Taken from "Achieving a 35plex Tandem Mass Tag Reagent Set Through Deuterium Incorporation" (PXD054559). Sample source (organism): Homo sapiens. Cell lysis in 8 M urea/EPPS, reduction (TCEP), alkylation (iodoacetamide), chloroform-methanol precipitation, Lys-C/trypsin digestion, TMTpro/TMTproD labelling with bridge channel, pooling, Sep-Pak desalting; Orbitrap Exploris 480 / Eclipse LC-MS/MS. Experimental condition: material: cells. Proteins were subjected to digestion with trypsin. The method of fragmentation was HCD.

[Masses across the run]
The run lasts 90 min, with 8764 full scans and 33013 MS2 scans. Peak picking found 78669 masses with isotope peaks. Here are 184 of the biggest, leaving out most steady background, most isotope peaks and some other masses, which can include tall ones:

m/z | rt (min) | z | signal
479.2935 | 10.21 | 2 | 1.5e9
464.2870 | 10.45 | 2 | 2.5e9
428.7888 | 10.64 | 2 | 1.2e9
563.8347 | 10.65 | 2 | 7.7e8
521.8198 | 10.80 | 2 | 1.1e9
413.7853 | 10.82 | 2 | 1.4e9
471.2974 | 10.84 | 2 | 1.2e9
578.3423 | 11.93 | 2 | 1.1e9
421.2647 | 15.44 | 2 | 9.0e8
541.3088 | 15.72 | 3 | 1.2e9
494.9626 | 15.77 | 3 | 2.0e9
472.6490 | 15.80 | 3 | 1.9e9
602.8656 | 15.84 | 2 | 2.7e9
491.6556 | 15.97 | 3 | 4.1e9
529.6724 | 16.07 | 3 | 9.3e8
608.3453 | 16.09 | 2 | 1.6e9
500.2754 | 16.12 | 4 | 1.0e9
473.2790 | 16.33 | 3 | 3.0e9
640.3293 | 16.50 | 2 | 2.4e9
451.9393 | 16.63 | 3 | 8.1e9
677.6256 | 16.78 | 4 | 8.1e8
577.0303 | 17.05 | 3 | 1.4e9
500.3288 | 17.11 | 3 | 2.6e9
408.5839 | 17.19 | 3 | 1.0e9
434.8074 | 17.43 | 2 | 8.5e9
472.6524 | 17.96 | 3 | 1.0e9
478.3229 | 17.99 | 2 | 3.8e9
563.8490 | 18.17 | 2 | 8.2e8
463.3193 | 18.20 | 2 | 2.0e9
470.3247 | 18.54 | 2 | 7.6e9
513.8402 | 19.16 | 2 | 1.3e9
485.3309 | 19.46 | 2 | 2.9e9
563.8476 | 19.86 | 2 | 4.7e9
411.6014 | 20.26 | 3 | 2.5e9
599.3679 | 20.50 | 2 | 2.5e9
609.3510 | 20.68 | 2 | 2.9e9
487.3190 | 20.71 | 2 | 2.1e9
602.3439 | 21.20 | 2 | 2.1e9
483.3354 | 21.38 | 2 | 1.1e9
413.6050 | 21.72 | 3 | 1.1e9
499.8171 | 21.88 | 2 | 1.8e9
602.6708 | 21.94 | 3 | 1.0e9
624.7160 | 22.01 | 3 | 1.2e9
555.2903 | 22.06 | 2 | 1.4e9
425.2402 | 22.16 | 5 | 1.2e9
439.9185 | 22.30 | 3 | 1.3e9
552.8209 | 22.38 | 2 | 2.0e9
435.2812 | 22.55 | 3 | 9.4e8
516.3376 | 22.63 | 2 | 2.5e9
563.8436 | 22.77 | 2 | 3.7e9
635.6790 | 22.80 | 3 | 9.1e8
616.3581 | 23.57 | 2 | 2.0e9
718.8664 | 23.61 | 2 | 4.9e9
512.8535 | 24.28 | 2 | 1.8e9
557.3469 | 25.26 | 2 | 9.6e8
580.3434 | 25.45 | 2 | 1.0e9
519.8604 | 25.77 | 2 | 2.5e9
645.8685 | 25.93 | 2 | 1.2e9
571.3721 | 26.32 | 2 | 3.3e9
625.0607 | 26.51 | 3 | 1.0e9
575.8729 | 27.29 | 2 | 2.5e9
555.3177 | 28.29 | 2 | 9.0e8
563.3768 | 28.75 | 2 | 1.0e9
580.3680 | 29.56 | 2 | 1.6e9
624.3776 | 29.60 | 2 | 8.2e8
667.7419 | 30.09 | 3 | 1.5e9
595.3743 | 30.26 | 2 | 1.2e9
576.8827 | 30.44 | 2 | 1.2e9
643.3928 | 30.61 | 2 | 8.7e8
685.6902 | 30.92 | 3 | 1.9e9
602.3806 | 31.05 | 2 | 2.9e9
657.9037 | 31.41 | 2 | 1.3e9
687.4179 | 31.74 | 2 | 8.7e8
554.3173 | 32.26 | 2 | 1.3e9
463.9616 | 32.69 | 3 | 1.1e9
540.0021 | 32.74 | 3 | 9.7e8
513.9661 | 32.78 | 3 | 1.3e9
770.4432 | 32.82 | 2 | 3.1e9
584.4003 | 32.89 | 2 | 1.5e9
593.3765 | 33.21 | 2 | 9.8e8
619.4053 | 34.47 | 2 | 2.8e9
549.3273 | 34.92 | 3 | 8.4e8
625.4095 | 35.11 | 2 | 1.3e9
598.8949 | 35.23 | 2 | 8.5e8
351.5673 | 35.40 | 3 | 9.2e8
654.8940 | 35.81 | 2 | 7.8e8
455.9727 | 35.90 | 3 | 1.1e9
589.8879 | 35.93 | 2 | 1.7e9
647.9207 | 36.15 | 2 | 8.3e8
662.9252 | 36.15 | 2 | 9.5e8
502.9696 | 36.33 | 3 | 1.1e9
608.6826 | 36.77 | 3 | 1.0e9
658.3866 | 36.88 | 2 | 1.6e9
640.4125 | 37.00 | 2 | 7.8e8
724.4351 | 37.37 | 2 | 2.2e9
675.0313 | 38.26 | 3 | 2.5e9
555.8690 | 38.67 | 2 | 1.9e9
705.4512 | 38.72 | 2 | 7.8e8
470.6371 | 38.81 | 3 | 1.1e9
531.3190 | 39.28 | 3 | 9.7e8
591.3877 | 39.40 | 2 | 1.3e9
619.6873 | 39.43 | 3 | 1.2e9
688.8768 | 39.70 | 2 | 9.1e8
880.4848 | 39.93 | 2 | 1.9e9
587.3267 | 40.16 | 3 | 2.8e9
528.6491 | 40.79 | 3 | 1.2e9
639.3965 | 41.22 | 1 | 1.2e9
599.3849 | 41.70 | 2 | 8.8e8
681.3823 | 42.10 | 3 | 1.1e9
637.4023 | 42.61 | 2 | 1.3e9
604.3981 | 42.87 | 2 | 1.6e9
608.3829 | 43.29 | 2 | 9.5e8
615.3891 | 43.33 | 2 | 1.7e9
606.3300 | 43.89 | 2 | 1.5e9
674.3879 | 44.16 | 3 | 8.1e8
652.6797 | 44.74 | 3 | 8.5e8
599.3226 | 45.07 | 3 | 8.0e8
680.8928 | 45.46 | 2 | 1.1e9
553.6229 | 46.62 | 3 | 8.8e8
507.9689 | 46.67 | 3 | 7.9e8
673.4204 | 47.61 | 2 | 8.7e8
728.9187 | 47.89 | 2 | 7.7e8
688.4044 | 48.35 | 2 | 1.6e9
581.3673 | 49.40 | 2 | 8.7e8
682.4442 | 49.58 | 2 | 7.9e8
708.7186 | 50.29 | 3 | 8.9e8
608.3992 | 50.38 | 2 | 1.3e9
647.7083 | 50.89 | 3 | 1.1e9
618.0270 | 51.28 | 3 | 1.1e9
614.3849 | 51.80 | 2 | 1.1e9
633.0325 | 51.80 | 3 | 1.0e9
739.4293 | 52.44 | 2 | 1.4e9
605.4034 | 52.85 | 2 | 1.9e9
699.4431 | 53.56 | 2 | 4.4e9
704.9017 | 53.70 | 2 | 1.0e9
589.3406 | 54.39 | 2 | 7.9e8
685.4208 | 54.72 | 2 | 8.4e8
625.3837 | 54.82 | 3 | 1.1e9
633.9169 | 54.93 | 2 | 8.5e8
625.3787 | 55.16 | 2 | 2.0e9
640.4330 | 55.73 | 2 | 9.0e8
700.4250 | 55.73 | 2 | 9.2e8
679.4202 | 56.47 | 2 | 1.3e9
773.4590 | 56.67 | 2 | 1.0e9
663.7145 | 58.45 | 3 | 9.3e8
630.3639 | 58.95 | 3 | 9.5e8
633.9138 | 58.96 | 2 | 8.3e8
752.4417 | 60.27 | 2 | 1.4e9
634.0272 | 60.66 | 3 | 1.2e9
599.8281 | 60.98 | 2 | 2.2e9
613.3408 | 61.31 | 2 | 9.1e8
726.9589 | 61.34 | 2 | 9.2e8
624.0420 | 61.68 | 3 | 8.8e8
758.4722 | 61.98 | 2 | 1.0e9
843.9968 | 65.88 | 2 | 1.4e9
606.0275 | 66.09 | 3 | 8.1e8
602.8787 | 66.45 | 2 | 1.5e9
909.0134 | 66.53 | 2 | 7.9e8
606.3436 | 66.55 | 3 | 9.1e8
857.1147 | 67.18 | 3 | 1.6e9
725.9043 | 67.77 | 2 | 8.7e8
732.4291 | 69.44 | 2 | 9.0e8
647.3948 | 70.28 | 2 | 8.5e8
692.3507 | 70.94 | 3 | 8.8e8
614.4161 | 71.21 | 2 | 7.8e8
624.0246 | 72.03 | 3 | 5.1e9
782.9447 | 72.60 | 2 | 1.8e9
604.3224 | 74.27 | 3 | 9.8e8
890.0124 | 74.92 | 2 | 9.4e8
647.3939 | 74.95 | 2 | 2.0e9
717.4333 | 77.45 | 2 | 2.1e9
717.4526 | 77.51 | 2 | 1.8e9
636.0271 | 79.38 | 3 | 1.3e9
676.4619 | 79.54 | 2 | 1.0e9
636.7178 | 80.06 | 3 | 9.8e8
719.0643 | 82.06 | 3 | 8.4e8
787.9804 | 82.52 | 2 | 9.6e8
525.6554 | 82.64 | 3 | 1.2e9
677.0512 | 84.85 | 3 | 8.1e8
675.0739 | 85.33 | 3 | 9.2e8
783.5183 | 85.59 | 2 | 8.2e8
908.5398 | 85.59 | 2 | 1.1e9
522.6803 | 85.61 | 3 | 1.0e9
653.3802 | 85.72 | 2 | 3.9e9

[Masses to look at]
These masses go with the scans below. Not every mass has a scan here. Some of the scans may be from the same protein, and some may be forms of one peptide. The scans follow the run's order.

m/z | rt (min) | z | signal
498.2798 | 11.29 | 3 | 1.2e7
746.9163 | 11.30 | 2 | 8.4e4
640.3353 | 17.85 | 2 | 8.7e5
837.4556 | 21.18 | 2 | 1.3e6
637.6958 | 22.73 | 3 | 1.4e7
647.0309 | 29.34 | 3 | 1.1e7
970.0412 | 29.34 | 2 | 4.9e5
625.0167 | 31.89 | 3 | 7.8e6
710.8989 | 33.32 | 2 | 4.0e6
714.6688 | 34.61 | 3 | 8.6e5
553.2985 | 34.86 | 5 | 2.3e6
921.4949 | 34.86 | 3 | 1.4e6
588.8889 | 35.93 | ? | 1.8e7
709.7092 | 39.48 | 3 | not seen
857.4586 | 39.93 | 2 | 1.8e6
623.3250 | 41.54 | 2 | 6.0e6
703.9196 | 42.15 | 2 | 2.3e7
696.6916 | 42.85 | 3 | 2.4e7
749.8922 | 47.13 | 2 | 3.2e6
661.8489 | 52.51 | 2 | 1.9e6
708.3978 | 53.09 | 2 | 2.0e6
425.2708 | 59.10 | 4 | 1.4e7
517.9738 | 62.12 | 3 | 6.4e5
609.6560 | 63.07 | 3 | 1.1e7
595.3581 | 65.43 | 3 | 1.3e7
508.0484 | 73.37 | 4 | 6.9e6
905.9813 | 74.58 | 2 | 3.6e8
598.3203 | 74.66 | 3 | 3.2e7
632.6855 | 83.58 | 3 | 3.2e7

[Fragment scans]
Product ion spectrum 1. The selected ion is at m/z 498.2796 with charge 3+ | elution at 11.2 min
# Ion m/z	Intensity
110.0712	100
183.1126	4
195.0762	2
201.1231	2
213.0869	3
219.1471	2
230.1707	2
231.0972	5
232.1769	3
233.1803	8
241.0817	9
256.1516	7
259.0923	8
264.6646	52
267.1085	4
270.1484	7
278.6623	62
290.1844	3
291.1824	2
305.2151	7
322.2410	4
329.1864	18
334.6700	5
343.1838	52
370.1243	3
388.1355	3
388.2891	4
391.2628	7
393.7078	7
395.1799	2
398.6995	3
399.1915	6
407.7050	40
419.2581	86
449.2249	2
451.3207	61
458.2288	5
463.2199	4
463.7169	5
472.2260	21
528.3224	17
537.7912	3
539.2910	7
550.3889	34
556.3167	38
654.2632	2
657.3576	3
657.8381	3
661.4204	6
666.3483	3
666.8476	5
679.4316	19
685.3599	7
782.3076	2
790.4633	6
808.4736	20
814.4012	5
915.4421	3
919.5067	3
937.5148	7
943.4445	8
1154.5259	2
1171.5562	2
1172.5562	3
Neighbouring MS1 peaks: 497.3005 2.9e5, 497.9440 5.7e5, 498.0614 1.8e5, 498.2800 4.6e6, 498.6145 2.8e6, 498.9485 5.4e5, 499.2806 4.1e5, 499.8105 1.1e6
Peak annotations:
immonium H 110.0712
internal EE-CO 231.0972
internal EE-H2O 241.0817
internal EE 259.0923
internal HE 267.1085
b2-NH3²⁺ 270.1484
b2²⁺ 278.6623
intact tag 305.2151
b3-NH3²⁺ 334.6700
b3²⁺ 343.1838
internal EEE-H2O 370.1243
internal EEE 388.1355
a1 391.2628
b4-H2O²⁺ 398.6995
b4-NH3²⁺ 399.1915
b4²⁺ 407.7050
b1 419.2581
y1 451.3207
b5-H2O²⁺ 463.2199
b5-NH3²⁺ 463.7169
b5²⁺ 472.2260
a2 528.3224
y6²⁺ 537.7912
b2-NH3 539.2910
y2 550.3889
b2 556.3167
y3-H2O 661.4204
y3 679.4316
b3 685.3599
y4-H2O 790.4633
y4 808.4736
b4 814.4012
y5-H2O 919.5067
y5 937.5148
b5 943.4445
Ranked matches:
#1 [+304.2071]-NHEEEVK[+304.2071] [0.99]
From: Keratin, type I cytoskeletal 18 (KRT18, P05783) (or a close relative)

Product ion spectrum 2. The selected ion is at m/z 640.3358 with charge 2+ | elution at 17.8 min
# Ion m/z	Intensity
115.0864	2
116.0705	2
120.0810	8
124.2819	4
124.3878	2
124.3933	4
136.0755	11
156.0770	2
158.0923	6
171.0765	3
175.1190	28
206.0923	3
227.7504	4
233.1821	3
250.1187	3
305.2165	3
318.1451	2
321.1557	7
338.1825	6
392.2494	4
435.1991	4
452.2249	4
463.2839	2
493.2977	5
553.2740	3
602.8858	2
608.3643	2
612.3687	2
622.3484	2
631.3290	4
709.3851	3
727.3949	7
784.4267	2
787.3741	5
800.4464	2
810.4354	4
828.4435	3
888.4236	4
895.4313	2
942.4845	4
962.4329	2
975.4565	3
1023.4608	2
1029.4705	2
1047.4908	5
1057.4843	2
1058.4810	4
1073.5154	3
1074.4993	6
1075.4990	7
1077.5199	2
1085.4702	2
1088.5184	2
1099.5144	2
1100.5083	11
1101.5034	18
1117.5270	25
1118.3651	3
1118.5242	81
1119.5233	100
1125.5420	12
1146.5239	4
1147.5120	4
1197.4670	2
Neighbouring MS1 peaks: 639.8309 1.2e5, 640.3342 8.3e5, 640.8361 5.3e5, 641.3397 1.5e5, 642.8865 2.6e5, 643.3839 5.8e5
Peak annotations:
immonium F 120.0810
immonium Y 136.0755
y1-NH3 158.0923
y1 175.1190
intact tag 305.2165
y2-NH3 321.1557
y2 338.1825
b1 392.2494
y3-NH3 435.1991
y3 452.2249
b2 493.2977
y4 553.2740
a3 612.3687
b3-H2O 622.3484
p-H2O²⁺ 631.3290
b4-H2O 709.3851
b4 727.3949
y6 787.3741
a5 800.4464
b5-H2O 810.4354
b5 828.4435
y7 888.4236
b6 942.4845
b7-NH3 1088.5184
Ranked matches:
#1 [+304.2071]-STFSTNYR [0.99]
From: Keratin, type I cytoskeletal 18 (KRT18, P05783) (or a close relative)

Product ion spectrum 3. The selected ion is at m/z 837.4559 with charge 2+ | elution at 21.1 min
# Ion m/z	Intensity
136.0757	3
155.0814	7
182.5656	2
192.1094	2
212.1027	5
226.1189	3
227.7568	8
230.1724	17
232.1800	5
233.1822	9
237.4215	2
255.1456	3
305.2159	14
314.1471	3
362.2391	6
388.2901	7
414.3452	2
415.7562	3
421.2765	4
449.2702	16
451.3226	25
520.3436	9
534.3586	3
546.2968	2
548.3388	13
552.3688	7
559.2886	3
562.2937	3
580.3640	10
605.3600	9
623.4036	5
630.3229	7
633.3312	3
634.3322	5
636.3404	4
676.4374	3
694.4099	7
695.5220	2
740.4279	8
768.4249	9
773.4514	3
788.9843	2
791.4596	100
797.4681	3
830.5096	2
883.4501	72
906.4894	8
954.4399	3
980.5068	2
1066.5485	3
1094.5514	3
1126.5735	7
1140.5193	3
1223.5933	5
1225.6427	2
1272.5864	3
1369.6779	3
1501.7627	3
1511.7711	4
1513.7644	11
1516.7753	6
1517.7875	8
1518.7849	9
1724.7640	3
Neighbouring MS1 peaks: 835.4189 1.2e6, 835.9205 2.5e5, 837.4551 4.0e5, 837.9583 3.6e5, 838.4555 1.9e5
Peak annotations:
immonium Y 136.0757
internal PN 212.1027
intact tag 305.2159
b1 362.2391
a2 421.2765
b2 449.2702
y1 451.3226
a3 520.3436
b3 548.3388
y2 580.3640
b4 605.3600
y3 694.4099
a5 740.4279
b5 768.4249
y4-H2O 773.4514
y4 791.4596
b6 883.4501
y5 906.4894
b7 980.5068
a8 1066.5485
b8 1094.5514
y7 1126.5735
b9 1223.5933
y8 1225.6427
Ranked matches:
#1 [+304.2071]-GSVGYDPNEK[+304.2071] [0.99]
From: Propionyl-CoA carboxylase alpha chain, mitochondrial (PCCA, P05165)

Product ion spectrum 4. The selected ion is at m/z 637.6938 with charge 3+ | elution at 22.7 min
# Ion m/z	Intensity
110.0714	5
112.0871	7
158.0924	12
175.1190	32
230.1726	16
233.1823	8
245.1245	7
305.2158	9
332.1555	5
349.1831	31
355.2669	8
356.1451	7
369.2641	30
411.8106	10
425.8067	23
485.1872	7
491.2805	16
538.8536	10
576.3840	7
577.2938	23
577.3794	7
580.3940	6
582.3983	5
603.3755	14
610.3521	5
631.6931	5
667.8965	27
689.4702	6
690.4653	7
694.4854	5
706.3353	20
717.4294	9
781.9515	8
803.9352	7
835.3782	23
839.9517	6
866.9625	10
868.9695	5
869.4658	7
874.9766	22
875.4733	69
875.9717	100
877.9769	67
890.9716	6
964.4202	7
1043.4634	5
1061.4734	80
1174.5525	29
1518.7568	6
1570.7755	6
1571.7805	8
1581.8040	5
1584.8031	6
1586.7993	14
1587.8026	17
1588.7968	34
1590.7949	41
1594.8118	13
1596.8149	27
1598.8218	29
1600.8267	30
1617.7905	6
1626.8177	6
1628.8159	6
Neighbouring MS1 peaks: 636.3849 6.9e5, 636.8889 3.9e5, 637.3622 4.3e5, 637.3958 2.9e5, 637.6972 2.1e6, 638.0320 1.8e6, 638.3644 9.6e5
Peak annotations:
immonium R-NH3 112.0871
y1-NH3 158.0924
y1 175.1190
y2-NH3 245.1245
intact tag 305.2158
y3-NH3 332.1555
y3 349.1831
internal PEE 356.1451
b1²⁺ 369.2641
b2²⁺ 425.8067
internal PEEE 485.1872
b4²⁺ 538.8536
y5 577.2938
b5²⁺ 603.3755
p-H2O³⁺ 631.6931
b6²⁺ 667.8965
y6 706.3353
b7²⁺ 717.4294
b8²⁺ 781.9515
y7 835.3782
b10²⁺ 868.9695
b10²⁺ isotope 869.4658
y8 964.4202
y9-H2O 1043.4634
y9 1061.4734
y10 1174.5525
Ranked matches:
#1 [+304.2071]-K[+304.2071]LPEEEVESSR [0.99]
From: Pericentriolar material 1 protein (PCM1, Q15154)

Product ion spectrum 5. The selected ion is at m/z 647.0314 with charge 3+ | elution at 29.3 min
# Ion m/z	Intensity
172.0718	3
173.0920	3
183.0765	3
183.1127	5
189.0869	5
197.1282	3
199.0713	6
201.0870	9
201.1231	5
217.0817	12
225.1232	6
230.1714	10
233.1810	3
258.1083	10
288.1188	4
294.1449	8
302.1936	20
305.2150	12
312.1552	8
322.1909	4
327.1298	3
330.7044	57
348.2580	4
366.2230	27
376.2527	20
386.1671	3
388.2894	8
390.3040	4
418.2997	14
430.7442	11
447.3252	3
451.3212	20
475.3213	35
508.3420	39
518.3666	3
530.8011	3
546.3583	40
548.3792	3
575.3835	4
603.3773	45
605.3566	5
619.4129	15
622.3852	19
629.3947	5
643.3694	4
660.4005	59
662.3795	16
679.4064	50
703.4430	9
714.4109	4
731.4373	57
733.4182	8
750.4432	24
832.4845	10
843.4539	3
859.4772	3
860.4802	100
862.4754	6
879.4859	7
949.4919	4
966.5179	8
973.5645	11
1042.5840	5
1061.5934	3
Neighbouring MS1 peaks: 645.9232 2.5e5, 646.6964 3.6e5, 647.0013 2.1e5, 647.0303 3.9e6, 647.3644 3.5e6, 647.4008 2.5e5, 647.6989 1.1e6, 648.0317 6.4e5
Peak annotations:
internal GN 172.0718
internal AE-CO 173.0920
internal AE-H2O 183.0765
internal LS-H2O 183.1127
internal SE-CO 189.0869
internal SE-H2O 199.0713
internal AE 201.0870
internal LS 201.1231
internal SE 217.0817
internal GAE 258.1083
internal SEA 288.1188
intact tag 305.2150
a1 348.2580
b1 376.2527
internal QGAE 386.1671
a2 447.3252
y1 451.3212
b2 475.3213
y2 508.3420
a3 575.3835
b3 603.3773
y3-NH3 605.3566
y3 622.3852
b4-NH3 643.3694
b4 660.4005
y4-NH3 662.3795
y4 679.4064
a5 703.4430
b5-NH3 714.4109
b5 731.4373
y5-NH3 733.4182
y5 750.4432
a6 832.4845
b6-NH3 843.4539
b6 860.4802
y6 879.4859
y7-NH3 949.4919
y7 966.5179
b7 973.5645
b8-H2O 1042.5840
y8-H2O 1061.5934
Ranked matches:
#1 [+304.2071]-AVQGAELSEAGNGK[+304.2071] [0.99]
From: Zinc finger ZZ-type and EF-hand domain-containing protein 1 (ZZEF1, O43149)

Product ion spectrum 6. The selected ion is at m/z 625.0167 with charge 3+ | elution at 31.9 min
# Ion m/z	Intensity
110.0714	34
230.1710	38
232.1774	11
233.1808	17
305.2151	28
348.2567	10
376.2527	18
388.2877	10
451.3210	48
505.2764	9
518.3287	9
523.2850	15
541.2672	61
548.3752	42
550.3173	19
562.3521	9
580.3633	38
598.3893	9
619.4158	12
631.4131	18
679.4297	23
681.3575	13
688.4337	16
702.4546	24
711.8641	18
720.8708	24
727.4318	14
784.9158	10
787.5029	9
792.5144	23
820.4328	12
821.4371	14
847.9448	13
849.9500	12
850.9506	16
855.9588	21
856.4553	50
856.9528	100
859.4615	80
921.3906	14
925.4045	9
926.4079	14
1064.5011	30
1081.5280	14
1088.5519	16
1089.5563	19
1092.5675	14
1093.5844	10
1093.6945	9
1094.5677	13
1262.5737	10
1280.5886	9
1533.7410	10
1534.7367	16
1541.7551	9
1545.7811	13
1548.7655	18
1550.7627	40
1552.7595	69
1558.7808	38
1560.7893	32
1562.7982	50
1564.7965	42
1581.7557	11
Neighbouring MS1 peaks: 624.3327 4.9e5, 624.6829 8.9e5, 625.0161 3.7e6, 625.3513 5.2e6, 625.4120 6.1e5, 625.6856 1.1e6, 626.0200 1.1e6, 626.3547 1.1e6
Peak annotations:
intact tag 305.2151
a1 348.2567
b1 376.2527
y1 451.3210
b7²⁺ 541.2672
b3 550.3173
y2-H2O 562.3521
y2 580.3633
y3 679.4297
b4 681.3575
b10²⁺ 711.8641
y4 792.5144
b5-NH3 820.4328
b7-NH3 1064.5011
b7 1081.5280
Ranked matches:
#1 [+304.2071]-ASSMREDLVEK[+304.2071] [0.99]
From: Pericentriolar material 1 protein (PCM1, Q15154)

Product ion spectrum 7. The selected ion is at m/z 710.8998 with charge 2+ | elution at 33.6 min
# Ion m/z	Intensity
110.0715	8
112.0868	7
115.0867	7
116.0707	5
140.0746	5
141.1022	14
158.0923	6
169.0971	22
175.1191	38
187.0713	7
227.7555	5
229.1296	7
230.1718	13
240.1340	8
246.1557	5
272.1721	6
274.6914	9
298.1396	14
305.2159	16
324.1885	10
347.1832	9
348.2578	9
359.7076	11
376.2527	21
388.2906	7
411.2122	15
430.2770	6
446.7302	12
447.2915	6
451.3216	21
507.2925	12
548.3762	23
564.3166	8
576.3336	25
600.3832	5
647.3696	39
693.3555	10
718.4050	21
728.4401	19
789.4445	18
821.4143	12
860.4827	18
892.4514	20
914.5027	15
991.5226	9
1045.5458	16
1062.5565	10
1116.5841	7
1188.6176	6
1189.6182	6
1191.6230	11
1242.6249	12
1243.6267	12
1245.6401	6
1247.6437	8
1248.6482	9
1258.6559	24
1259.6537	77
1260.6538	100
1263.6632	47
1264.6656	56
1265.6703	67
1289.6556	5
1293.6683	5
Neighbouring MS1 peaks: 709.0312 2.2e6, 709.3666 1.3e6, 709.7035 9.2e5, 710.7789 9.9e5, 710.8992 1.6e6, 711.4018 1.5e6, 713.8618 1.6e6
Peak annotations:
immonium R-NH3 112.0868
y1-NH3 158.0923
y1 175.1191
y2-NH3 229.1296
y2 246.1557
intact tag 305.2159
a1 348.2578
b1 376.2527
y4 430.2770
b2 507.2925
b3 564.3166
y6 600.3832
b4 693.3555
y7 728.4401
b5 821.4143
b6 892.4514
y9 914.5027
b7 991.5226
y10 1045.5458
b8 1062.5565
Ranked matches:
#1 [+304.2071]-AMGEQAVALAR [0.99]
From: Propionyl-CoA carboxylase alpha chain, mitochondrial (PCCA, P05165)

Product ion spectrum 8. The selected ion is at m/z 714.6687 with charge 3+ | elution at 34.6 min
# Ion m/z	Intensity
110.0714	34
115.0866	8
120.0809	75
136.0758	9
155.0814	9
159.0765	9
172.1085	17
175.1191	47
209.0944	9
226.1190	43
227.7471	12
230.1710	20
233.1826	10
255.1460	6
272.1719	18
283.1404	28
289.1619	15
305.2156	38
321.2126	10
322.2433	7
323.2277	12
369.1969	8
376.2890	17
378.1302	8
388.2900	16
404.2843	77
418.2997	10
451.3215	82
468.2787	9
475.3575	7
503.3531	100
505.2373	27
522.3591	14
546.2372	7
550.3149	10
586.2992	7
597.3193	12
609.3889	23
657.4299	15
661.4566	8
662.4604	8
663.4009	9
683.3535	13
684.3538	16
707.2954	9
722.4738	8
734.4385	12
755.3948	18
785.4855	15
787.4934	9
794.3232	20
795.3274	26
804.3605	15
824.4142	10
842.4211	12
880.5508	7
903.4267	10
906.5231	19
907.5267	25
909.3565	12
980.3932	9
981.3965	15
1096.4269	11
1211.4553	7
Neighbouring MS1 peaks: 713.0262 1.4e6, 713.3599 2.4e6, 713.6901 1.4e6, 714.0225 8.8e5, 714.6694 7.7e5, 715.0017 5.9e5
Peak annotations:
immonium F 120.0809
y1 175.1191
internal PGQ 283.1404
y2 289.1619
intact tag 305.2156
a1 376.2890
internal FDD 378.1302
b1 404.2843
a2 475.3575
b2 503.3531
y4 505.2373
b4 657.4299
y6 707.2954
b5 785.4855
y7 794.3232
y8 909.3565
y9 980.3932
Ranked matches:
#1 [+304.2071]-VVPGQFDDADSSDSENR [0.99]
From: Serine/threonine-protein kinase RIO1 (RIOK1, Q9BRS2)

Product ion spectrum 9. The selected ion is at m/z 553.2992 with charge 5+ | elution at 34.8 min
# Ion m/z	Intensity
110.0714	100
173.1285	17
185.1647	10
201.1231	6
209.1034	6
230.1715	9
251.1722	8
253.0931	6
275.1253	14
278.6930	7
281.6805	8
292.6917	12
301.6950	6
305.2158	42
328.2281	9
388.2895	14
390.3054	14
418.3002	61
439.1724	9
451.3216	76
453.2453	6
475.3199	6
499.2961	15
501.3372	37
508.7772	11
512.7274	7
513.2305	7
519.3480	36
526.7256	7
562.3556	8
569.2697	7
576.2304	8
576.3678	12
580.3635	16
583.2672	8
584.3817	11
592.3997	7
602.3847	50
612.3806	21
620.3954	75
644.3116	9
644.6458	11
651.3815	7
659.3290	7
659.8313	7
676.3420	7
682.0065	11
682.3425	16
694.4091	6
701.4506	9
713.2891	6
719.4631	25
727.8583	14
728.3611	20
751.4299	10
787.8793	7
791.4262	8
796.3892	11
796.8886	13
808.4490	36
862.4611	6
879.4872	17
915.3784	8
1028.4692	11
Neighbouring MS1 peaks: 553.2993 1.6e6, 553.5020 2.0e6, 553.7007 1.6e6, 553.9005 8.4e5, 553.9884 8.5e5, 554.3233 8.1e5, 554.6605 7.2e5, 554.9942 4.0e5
Peak annotations:
immonium H 110.0714
internal TV-CO 173.1285
internal TV 201.1231
internal HA 209.1034
internal DH 253.0931
internal HH 275.1253
y2-H2O²⁺ 281.6805
intact tag 305.2158
a1 390.3054
b1 418.3002
internal HWD 439.1724
y1 451.3216
internal LTTH 453.2453
b2-H2O 501.3372
y7²⁺ 508.7772
internal THHH 513.2305
b2 519.3480
y2-H2O 562.3556
internal HHWD 576.2304
y2 580.3635
a3 592.3997
b3-H2O 602.3847
b3 620.3954
y14³⁺ 644.3116
y14³⁺ isotope 644.6458
y9²⁺ 659.3290
y9²⁺ isotope 659.8313
y15³⁺ 682.0065
y15³⁺ isotope 682.3425
y3 694.4091
b4-H2O 701.4506
b4 719.4631
y10²⁺ 727.8583
y10²⁺ isotope 728.3611
y4 751.4299
y11-NH3²⁺ 787.8793
y5-NH3 791.4262
y11²⁺ 796.3892
y11²⁺ isotope 796.8886
y5 808.4490
y6-NH3 862.4611
y6 879.4872
Ranked matches:
#1 [+304.2071]-LTTVLTTHHHWDHAGGNEK[+304.2071] [0.99]
From: Hydroxyacylglutathione hydrolase, mitochondrial (HAGH, Q16775)

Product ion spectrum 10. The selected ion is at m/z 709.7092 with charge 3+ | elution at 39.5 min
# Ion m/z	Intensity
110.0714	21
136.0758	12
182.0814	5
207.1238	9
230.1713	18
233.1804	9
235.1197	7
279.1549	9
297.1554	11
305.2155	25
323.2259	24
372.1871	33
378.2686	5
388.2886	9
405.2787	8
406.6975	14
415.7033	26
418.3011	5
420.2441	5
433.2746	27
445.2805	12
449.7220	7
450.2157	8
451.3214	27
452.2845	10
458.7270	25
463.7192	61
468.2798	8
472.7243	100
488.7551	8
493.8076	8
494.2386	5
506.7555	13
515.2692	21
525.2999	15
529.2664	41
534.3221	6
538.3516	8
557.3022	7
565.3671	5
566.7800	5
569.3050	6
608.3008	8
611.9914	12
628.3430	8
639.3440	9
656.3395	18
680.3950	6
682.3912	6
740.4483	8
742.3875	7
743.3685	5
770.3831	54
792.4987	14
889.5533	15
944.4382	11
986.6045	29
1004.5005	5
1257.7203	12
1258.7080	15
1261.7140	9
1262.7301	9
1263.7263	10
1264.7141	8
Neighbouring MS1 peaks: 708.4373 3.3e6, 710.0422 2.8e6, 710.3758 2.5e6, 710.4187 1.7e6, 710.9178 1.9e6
Peak annotations:
immonium Y 136.0758
intact tag 305.2155
y1 451.3214
b6 529.2664
b8 743.3685
b10 944.4382
Ranked matches:
#1 VSPASSVDSNIPSSQGYK[+304.2071] [0.30]
#2 [+304.2071]-QEGSQEANRAGENK[+304.2071] selected as M+1 [0.10]
The evidence is split between these peptides.
From: AF4/FMR2 family member 4 (AFF4, Q9UHB7), if the peptide is right

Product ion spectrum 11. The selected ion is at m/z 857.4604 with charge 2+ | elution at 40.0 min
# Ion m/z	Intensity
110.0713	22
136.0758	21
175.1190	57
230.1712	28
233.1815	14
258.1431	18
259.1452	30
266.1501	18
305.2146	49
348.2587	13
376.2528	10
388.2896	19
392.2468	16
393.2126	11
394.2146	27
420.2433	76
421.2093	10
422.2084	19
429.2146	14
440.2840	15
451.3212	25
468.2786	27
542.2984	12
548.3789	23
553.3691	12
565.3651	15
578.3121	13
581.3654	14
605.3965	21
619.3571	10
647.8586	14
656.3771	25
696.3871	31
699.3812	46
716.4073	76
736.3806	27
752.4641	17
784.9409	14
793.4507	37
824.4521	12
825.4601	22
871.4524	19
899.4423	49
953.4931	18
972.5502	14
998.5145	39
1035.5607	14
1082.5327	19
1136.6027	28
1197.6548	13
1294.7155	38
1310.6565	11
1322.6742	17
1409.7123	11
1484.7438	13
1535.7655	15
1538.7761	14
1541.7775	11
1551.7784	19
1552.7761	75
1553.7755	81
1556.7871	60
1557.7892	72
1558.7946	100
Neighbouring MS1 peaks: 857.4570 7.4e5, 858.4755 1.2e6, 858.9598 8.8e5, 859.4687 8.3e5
Peak annotations:
immonium Y 136.0758
y1 175.1190
internal PPA 266.1501
intact tag 305.2146
b1 392.2468
internal TGYV 421.2093
internal PPAY 429.2146
internal PPAYL 542.2984
b3 578.3121
y5 619.3571
y6-NH3 699.3812
y6 716.4073
b5 736.3806
a6 871.4524
b6 899.4423
b7 998.5145
y9 1035.5607
y10 1136.6027
y12 1322.6742
Ranked matches:
#1 [+304.2071]-SGETGYVPPAYLR [0.99]
From: NCK-interacting protein with SH3 domain (NCKIPSD, Q9NZQ3)

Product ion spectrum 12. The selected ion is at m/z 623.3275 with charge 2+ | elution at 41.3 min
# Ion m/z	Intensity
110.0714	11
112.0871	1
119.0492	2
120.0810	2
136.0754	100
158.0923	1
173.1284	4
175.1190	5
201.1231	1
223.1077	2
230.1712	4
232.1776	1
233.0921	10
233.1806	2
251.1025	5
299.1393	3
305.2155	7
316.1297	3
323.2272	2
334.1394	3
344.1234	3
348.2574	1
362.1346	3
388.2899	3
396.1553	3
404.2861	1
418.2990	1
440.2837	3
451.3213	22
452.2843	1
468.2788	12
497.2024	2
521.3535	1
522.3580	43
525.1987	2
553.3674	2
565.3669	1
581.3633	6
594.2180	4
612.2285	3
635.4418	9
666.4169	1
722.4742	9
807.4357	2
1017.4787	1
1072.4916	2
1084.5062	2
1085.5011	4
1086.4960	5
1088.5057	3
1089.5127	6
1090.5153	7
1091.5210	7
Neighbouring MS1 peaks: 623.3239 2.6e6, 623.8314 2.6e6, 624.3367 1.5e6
Peak annotations:
immonium R-NH3 112.0871
immonium F 120.0810
y1-NH3 158.0923
y1 175.1190
intact tag 305.2155
b1 452.2843
b2 565.3669
b3 666.4169
Ranked matches:
#1 [+304.2071]-FLTMC[+57.0215]NR [0.90]
From: FAS-associated factor 1 (FAF1, Q9UNN5)

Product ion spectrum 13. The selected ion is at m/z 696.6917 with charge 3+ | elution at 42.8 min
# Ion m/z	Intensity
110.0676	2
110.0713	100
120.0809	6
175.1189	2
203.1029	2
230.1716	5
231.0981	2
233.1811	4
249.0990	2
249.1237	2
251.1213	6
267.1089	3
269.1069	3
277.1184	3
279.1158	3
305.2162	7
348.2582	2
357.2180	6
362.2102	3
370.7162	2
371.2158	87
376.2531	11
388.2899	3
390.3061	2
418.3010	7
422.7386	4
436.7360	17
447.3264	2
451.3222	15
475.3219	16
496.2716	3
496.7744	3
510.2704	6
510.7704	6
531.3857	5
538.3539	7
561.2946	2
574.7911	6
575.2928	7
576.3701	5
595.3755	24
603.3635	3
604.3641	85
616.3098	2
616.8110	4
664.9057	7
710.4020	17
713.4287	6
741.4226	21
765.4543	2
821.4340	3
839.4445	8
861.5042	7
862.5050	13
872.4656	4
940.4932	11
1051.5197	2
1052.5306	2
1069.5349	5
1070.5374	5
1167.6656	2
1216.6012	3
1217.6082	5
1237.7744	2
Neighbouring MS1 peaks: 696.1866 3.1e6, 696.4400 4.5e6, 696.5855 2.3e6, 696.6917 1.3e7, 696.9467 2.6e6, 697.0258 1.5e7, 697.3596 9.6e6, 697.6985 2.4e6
Peak annotations:
immonium H 110.0713
immonium F 120.0809
internal ET-CO 203.1029
internal ET 231.0981
internal EH-H2O 249.0990
internal FE-CO 249.1237
internal MF-CO 251.1213
internal EH 267.1089
internal HM 269.1069
internal FE 277.1184
internal MF 279.1158
intact tag 305.2162
a1 348.2582
b4-H2O²⁺ 362.2102
b4²⁺ 371.2158
b1 376.2531
b5²⁺ 436.7360
a2 447.3264
y1 451.3222
b2 475.3219
b6²⁺ 510.2704
b6²⁺ isotope 510.7704
y2 538.3539
b7²⁺ 574.7911
b7²⁺ isotope 575.2928
a3 576.3701
y3 595.3755
b3 604.3641
b8-H2O²⁺ 616.3098
y4 710.4020
a4 713.4287
b4 741.4226
y5-H2O 821.4340
y5 839.4445
b5 872.4656
y6 940.4932
y7-H2O 1051.5197
y7-H2O isotope 1052.5306
y7 1069.5349
y7 isotope 1070.5374
y8 1216.6012
y8 isotope 1217.6082
Ranked matches:
#1 [+304.2071]-AVEHMFETEDGSK[+304.2071] [0.99]
From: Spindlin-1 (SPIN1, Q9Y657)

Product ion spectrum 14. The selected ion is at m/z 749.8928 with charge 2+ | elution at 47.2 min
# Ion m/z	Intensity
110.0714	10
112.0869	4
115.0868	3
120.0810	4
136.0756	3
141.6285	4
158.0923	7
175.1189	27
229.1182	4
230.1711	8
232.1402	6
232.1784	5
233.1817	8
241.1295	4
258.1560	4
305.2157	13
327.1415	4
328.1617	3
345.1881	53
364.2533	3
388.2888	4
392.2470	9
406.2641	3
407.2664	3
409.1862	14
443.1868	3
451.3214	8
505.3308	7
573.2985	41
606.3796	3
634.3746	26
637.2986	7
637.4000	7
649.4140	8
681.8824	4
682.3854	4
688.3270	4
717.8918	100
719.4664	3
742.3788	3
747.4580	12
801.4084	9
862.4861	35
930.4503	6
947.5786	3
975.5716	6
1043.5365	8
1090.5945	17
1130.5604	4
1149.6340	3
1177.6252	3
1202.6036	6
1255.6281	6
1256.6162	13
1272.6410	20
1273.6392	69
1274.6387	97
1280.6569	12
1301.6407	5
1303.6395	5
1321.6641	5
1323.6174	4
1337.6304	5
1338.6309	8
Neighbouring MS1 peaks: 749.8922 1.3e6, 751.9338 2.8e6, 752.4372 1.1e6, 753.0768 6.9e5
Peak annotations:
immonium R-NH3 112.0869
y1-NH3 158.0923
y1 175.1189
y2-CH4SO 258.1560
intact tag 305.2157
y3-CH4SO 345.1881
a1 364.2533
b1 392.2470
y3 409.1862
b2 505.3308
y5-CH4SO 573.2985
a3 606.3796
b3 634.3746
y5 637.2986
y6-CH4SO 688.3270
p-CH4SO²⁺ 717.8918
a4 719.4664
b4 747.4580
y7-CH4SO 801.4084
b5 862.4861
y8-CH4SO 930.4503
a6 947.5786
b6 975.5716
y9-CH4SO 1043.5365
b7 1090.5945
a8 1149.6340
b8 1177.6252
Ranked matches:
#1 [+304.2071]-SLEIDLDSM[+15.9949]R [0.99]
From: Keratin, type I cytoskeletal 18 (KRT18, P05783) (or a close relative)

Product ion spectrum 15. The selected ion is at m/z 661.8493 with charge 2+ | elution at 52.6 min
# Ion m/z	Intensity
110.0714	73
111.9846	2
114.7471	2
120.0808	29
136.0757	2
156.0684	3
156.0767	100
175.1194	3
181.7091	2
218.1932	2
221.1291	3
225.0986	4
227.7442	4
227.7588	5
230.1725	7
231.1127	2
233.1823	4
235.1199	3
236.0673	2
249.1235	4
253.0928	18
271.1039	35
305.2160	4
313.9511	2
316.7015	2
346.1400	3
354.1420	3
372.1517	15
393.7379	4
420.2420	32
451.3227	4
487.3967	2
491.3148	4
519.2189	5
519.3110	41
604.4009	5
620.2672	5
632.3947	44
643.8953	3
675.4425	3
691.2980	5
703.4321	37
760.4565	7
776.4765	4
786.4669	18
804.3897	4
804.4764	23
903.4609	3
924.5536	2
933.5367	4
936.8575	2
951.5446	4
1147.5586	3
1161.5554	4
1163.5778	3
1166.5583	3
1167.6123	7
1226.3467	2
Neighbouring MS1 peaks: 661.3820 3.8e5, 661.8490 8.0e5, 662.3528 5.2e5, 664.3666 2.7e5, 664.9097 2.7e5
Peak annotations:
immonium H 110.0714
immonium F 120.0808
y1 156.0767
internal TF-CO 221.1291
internal TF-H2O 231.1127
internal TF 249.1235
y2-H2O 253.0928
y2 271.1039
intact tag 305.2160
y3-H2O 354.1420
y3 372.1517
b1 420.2420
a2 491.3148
y4 519.2189
b2 519.3110
a3 604.4009
y5 620.2672
b3 632.3947
b4 703.4321
b5-H2O 786.4669
y7 804.3897
b5 804.4764
y8 903.4609
b6-H2O 933.5367
b6 951.5446
b8 1167.6123
Ranked matches:
#1 [+304.2071]-DVIATFTDH [0.99]
From: Zinc finger ZZ-type and EF-hand domain-containing protein 1 (ZZEF1, O43149)

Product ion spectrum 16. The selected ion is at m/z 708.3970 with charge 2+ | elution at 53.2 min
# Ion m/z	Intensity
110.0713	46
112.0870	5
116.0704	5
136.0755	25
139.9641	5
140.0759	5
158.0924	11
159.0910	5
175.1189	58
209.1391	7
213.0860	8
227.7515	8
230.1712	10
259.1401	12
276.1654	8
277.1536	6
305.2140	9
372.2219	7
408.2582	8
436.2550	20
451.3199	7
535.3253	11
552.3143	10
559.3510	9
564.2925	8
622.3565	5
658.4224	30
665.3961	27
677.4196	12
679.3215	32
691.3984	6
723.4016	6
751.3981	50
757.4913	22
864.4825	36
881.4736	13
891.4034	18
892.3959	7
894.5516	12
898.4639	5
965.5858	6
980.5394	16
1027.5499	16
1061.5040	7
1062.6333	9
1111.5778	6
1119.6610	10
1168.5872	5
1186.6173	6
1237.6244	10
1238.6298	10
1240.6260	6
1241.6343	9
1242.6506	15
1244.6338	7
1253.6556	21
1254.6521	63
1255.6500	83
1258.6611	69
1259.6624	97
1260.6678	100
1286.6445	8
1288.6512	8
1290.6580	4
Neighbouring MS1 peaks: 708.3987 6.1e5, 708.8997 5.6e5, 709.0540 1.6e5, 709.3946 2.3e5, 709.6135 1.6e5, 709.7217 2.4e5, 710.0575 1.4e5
Peak annotations:
immonium R-NH3 112.0870
immonium Y 136.0755
y1-NH3 158.0924
y1 175.1189
y2-NH3 259.1401
y2 276.1654
intact tag 305.2140
y3-NH3 372.2219
a1 408.2582
b1 436.2550
b2 535.3253
y4 552.3143
b3 622.3565
y5 665.3961
a4 723.4016
b4 751.3981
b5 864.4825
y7 881.4736
y8 980.5394
b6 1027.5499
Ranked matches:
#1 [+304.2071]-MVSEIYLTR [0.99]
From: Plexin-A1 (PLXNA1, Q9UIW2) (or a close relative)

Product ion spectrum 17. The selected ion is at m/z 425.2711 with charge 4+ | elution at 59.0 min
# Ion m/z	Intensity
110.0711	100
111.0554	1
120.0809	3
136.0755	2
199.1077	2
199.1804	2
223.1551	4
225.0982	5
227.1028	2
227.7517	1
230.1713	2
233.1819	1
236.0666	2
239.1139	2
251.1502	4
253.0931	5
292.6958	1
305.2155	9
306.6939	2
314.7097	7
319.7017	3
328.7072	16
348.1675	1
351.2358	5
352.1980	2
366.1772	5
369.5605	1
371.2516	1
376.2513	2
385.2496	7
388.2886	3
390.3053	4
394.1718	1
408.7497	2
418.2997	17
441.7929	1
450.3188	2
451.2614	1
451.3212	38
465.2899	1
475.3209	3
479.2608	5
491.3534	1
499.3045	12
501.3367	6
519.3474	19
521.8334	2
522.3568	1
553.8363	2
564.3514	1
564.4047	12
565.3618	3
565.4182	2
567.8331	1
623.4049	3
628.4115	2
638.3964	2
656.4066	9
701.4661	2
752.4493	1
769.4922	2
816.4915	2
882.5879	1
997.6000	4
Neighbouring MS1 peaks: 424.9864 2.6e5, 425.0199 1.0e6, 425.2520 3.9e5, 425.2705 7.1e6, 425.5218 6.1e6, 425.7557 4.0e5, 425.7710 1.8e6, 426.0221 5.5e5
Peak annotations:
immonium H 110.0711
internal HL-CO 223.1551
internal DH-CO 225.0982
internal TH 239.1139
internal HL 251.1502
internal DH 253.0931
intact tag 305.2155
b3-H2O²⁺ 319.7017
b3²⁺ 328.7072
y3²⁺ 351.2358
internal THL 352.1980
internal IDH 366.1772
b4²⁺ 385.2496
a1 390.3053
y4²⁺ 408.7497
b1 418.2997
b5²⁺ 441.7929
y1 451.3212
y5²⁺ 465.2899
internal HLID 479.2608
a2 491.3534
b6²⁺ 499.3045
b2-H2O 501.3367
b2 519.3474
y6²⁺ 521.8334
y2 564.4047
b7²⁺ 567.8331
a3 628.4115
b3-H2O 638.3964
b3 656.4066
y3 701.4661
b4 769.4922
y4 816.4915
b6 997.6000
Ranked matches:
#1 [+304.2071]-LTHLIDHLK[+304.2071] [0.99]
From: Pericentriolar material 1 protein (PCM1, Q15154)

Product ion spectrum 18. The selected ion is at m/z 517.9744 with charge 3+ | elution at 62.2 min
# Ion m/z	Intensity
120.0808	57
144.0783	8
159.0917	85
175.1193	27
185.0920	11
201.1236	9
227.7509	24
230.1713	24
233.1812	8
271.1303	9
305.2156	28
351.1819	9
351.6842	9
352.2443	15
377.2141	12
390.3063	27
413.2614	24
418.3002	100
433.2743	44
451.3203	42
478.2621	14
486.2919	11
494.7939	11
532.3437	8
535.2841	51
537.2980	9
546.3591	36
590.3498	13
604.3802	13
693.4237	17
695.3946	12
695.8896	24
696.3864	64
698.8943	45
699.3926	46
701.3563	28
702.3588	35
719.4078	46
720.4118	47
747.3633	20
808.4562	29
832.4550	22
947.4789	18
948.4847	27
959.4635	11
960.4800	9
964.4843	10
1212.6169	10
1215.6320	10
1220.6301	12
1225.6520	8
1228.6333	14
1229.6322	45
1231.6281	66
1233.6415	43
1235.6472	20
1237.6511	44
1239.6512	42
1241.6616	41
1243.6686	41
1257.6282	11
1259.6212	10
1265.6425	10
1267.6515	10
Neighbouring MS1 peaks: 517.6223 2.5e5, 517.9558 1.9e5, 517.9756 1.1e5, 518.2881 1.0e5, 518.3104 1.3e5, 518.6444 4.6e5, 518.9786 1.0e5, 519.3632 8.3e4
Peak annotations: none made
Ranked matches: unidentified

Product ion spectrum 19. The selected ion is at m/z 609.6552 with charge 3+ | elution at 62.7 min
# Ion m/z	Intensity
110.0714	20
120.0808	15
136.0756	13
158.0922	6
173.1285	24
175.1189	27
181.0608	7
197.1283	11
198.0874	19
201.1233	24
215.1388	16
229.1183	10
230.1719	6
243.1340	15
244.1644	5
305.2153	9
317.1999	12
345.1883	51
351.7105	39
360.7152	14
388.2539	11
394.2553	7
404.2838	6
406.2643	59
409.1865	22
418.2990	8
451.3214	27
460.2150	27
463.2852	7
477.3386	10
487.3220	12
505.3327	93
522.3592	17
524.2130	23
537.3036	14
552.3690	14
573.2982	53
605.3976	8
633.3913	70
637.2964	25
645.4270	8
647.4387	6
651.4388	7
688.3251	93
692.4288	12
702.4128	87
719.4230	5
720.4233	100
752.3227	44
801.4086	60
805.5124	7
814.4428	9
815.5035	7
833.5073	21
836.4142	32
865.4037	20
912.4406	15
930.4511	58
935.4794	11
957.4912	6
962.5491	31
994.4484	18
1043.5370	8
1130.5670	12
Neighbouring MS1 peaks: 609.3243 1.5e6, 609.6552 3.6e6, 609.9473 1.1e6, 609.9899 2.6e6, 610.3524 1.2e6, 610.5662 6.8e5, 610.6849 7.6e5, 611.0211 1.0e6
Against scan 14, the neutral mass is about 328.17 Da heavier. Shared peaks include scan 14's y1, y3 and y5. Moved by the same mass: scan 14's b1 to 720.4233 (b4 here), b2 to 833.5073 (b5 here), b3 to 962.5491 (b6 here).
Peak annotations:
y1-NH3 158.0922
internal SL-CO 173.1285
y1 175.1189
internal SL 201.1233
internal LE-CO 215.1388
internal ID 229.1183
internal LE 243.1340
intact tag 305.2153
y3-CH4SO 345.1883
b1 406.2643
y3 409.1865
y4-CH4SO 460.2150
a2 477.3386
b2-H2O 487.3220
b2 505.3327
y4 524.2130
y5-CH4SO 573.2982
a3 605.3976
b3 633.3913
y5 637.2964
y6-CH4SO 688.3251
a4 692.4288
b4-H2O 702.4128
b4 720.4233
y6 752.3227
y7-CH4SO 801.4086
a5 805.5124
b5-H2O 815.5035
b5 833.5073
y7 865.4037
y8-CH4SO 930.4511
b6 962.5491
y8 994.4484
y9-CH4SO 1043.5370
y10-CH4SO 1130.5670
Ranked matches:
#1 [+304.2071]-TVQSLEIDLDSM[+15.9949]R [0.99]
From: Keratin, type I cytoskeletal 18 (KRT18, P05783) (or a close relative)

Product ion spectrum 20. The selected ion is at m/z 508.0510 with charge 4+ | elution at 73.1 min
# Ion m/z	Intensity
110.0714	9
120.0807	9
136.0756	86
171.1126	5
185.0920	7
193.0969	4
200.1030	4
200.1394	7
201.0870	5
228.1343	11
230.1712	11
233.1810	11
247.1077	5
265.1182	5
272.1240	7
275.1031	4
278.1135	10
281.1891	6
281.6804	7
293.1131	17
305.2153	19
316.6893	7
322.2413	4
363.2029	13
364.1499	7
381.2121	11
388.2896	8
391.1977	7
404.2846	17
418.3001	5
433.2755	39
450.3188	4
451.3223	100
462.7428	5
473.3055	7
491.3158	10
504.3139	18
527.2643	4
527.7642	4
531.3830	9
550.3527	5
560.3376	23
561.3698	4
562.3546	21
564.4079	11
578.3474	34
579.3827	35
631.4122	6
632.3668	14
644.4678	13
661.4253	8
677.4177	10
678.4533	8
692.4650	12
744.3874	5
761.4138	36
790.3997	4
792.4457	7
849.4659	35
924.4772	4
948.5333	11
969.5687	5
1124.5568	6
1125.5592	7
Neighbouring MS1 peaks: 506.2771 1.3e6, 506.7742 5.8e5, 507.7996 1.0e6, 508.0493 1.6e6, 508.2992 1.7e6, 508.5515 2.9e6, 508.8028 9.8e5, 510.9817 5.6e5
Peak annotations:
immonium Y 136.0756
intact tag 305.2153
internal YEA 364.1499
b1 433.2755
y1 451.3223
b2 504.3139
y2 564.4079
b3 632.3668
y3-NH3 661.4253
y3 678.4533
b4-NH3 744.3874
b4 761.4138
b5 924.4772
b7 1124.5568
b7 isotope 1125.5592
Ranked matches:
#1 [+304.2071]-QAQEYEALLNIK[+304.2071] selected as M+1 [0.90]
From: Keratin, type I cytoskeletal 18 (KRT18, P05783) (or a close relative)

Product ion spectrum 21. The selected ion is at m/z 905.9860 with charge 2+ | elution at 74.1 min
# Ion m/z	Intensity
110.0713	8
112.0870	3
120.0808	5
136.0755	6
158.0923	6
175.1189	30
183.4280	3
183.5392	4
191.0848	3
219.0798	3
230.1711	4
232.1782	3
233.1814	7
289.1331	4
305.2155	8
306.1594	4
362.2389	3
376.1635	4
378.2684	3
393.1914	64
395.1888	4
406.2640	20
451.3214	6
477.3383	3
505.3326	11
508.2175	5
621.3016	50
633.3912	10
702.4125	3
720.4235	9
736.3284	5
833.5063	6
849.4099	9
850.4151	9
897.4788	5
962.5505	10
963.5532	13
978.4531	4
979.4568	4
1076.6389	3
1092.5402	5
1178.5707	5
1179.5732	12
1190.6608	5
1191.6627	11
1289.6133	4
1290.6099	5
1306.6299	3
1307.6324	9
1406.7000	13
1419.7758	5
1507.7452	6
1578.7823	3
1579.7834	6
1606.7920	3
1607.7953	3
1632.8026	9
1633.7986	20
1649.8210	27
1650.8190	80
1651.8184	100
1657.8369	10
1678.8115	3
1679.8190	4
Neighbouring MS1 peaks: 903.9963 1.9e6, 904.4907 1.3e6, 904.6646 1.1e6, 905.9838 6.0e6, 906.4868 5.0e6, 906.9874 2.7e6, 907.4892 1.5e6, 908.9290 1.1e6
Against scan 19, the neutral mass is about 15.99 Da lighter. The peaks in common include that scan's b1, b2, b3, b4, b5, b6 and y1. Shifted by that mass: scan 19's y3 to 393.1914, y4 to 508.2175, y5 to 621.3016, y6 to 736.3284, y7 to 849.4099.
Peak annotations:
immonium R-NH3 112.0870
y1-NH3 158.0923
y1 175.1189
y2-NH3 289.1331
intact tag 305.2155
y2 306.1594
y3-NH3 376.1635
a1 378.2684
y3 393.1914
b1 406.2640
a2 477.3383
b2 505.3326
y4 508.2175
y5 621.3016
b3 633.3912
b4-H2O 702.4125
b4 720.4235
y6 736.3284
b5 833.5063
y7 849.4099
y7 isotope 850.4151
b6 962.5505
y8 978.4531
y8 isotope 979.4568
y10 1178.5707
b8 1190.6608
y11-NH3 1289.6133
y11-NH3 isotope 1290.6099
y11 1306.6299
Ranked matches:
#1 [+304.2071]-TVQSLEIDLDSMR [0.99]
From: Keratin, type I cytoskeletal 18 (KRT18, P05783) (or a close relative)

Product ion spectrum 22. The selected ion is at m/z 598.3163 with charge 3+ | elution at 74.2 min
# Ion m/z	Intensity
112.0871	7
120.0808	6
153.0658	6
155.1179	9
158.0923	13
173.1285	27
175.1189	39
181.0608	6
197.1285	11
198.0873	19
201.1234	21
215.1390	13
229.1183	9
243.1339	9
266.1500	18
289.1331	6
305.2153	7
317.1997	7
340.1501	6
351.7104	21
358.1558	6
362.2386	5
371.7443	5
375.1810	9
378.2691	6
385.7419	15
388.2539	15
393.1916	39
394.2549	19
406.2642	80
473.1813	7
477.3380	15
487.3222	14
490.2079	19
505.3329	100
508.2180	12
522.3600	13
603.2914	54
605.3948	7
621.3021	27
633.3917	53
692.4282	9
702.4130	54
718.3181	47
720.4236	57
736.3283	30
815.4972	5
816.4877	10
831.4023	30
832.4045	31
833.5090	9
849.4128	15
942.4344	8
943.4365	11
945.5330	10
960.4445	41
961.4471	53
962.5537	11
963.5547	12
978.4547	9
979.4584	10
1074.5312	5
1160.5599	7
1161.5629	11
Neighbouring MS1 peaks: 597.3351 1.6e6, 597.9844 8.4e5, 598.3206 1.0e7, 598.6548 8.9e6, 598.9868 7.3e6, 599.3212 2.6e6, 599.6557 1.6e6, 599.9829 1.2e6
Peak annotations: none made
Ranked matches: unknown

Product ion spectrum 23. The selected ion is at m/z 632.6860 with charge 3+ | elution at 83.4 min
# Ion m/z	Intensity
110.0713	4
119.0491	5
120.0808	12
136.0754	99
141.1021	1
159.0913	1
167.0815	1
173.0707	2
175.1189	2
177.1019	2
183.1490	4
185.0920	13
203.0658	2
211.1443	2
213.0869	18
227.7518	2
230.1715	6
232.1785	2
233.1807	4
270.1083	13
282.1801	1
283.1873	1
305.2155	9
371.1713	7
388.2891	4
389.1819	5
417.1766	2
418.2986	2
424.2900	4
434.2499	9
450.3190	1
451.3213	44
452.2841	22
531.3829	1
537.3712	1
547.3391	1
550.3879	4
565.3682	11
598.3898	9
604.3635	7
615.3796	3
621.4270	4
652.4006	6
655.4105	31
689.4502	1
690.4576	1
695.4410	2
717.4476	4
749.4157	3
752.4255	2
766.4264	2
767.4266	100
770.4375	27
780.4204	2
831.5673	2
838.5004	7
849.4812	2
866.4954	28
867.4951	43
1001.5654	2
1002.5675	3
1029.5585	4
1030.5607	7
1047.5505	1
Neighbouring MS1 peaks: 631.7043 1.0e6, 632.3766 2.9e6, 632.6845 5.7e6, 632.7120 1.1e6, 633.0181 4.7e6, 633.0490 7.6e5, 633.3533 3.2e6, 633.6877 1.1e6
Peak annotations:
immonium F 120.0808
immonium Y 136.0754
internal PD-CO 185.0920
internal SD 203.0658
internal PD 213.0869
internal PDG 270.1083
intact tag 305.2155
internal PDGF 417.1766
a1 424.2900
y5²⁺ 434.2499
y1 451.3213
b1 452.2841
a2 537.3712
b2 565.3682
y2 598.3898
b3 652.4006
y3 655.4105
b4-H2O 749.4157
y4-H2O 752.4255
b4 767.4266
y4 770.4375
a5 838.5004
y5-H2O 849.4812
b5 866.4954
y5 867.4951
a6 1001.5654
b6 1029.5585
y6 1030.5607
Ranked matches:
#1 [+304.2071]-FLSDVYPDGFK[+304.2071] [0.99]
From: Propionyl-CoA carboxylase alpha chain, mitochondrial (PCCA, P05165)

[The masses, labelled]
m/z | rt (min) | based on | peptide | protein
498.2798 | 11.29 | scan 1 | [+304.2071]-NHEEEVK[+304.2071] | KRT18 (or a close relative)
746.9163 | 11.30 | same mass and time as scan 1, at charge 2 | [+304.2071]-NHEEEVK[+304.2071] | KRT18 (or a close relative)
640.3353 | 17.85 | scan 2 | [+304.2071]-STFSTNYR | KRT18 (or a close relative)
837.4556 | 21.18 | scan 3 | [+304.2071]-GSVGYDPNEK[+304.2071] | PCCA
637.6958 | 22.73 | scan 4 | [+304.2071]-K[+304.2071]LPEEEVESSR | PCM1
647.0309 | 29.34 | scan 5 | [+304.2071]-AVQGAELSEAGNGK[+304.2071] | ZZEF1
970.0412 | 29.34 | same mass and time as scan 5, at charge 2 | [+304.2071]-AVQGAELSEAGNGK[+304.2071] | ZZEF1
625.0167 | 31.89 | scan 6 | [+304.2071]-ASSMREDLVEK[+304.2071] | PCM1
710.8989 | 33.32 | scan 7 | [+304.2071]-AMGEQAVALAR | PCCA
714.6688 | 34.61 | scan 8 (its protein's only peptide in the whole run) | [+304.2071]-VVPGQFDDADSSDSENR | RIOK1 (rests on one peptide)
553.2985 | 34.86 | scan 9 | [+304.2071]-LTTVLTTHHHWDHAGGNEK[+304.2071] | HAGH
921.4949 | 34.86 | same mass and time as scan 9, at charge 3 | [+304.2071]-LTTVLTTHHHWDHAGGNEK[+304.2071] | HAGH
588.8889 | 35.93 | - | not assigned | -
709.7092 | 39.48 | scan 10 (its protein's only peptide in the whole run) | VSPASSVDSNIPSSQGYK[+304.2071] (only a guess) | AFF4, if the peptide is right (rests on one peptide)
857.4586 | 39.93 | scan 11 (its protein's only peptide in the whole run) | [+304.2071]-SGETGYVPPAYLR | NCKIPSD (rests on one peptide)
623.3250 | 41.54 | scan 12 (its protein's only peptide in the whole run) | [+304.2071]-FLTMC[+57.0215]NR | FAF1 (rests on one peptide)
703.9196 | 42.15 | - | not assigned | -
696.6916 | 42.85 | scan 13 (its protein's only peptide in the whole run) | [+304.2071]-AVEHMFETEDGSK[+304.2071] | SPIN1 (rests on one peptide)
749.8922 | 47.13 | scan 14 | [+304.2071]-SLEIDLDSM[+15.9949]R | KRT18 (or a close relative)
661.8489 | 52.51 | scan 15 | [+304.2071]-DVIATFTDH | ZZEF1
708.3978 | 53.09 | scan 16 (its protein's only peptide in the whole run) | [+304.2071]-MVSEIYLTR | PLXNA1 (or a close relative) (rests on one peptide)
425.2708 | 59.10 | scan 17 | [+304.2071]-LTHLIDHLK[+304.2071] | PCM1
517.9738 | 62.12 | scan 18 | not assigned | -
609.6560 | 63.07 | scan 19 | [+304.2071]-TVQSLEIDLDSM[+15.9949]R | KRT18 (or a close relative)
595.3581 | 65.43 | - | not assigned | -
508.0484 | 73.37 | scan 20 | [+304.2071]-QAQEYEALLNIK[+304.2071] selected as M+1 | KRT18 (or a close relative)
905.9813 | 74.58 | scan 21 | [+304.2071]-TVQSLEIDLDSMR | KRT18 (or a close relative)
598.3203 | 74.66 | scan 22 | not assigned | -
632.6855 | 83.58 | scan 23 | [+304.2071]-FLSDVYPDGFK[+304.2071] | PCCA

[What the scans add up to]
- Scans 1, 2, 14, 19, 20 and 21: 5 peptides of Keratin, type I cytoskeletal 18 (KRT18, P05783). These scans cover residues 7-14, 216-222, 302-314 and 359-370 of its 430 residues.
- Scans 3, 7 and 23: 3 peptides of Propionyl-CoA carboxylase alpha chain, mitochondrial (PCCA, P05165). These scans cover residues 52-61, 315-325 and 503-513 of its 728 residues.
- Scans 4, 6 and 17: 3 peptides of Pericentriolar material 1 protein (PCM1, Q15154). These scans cover residues 219-229, 239-247 and 1198-1208 of its 2024 residues.
- Scans 5 and 15: 2 peptides of Zinc finger ZZ-type and EF-hand domain-containing protein 1 (ZZEF1, O43149). These scans cover residues 1994-2007 and 2220-2228 of its 2961 residues.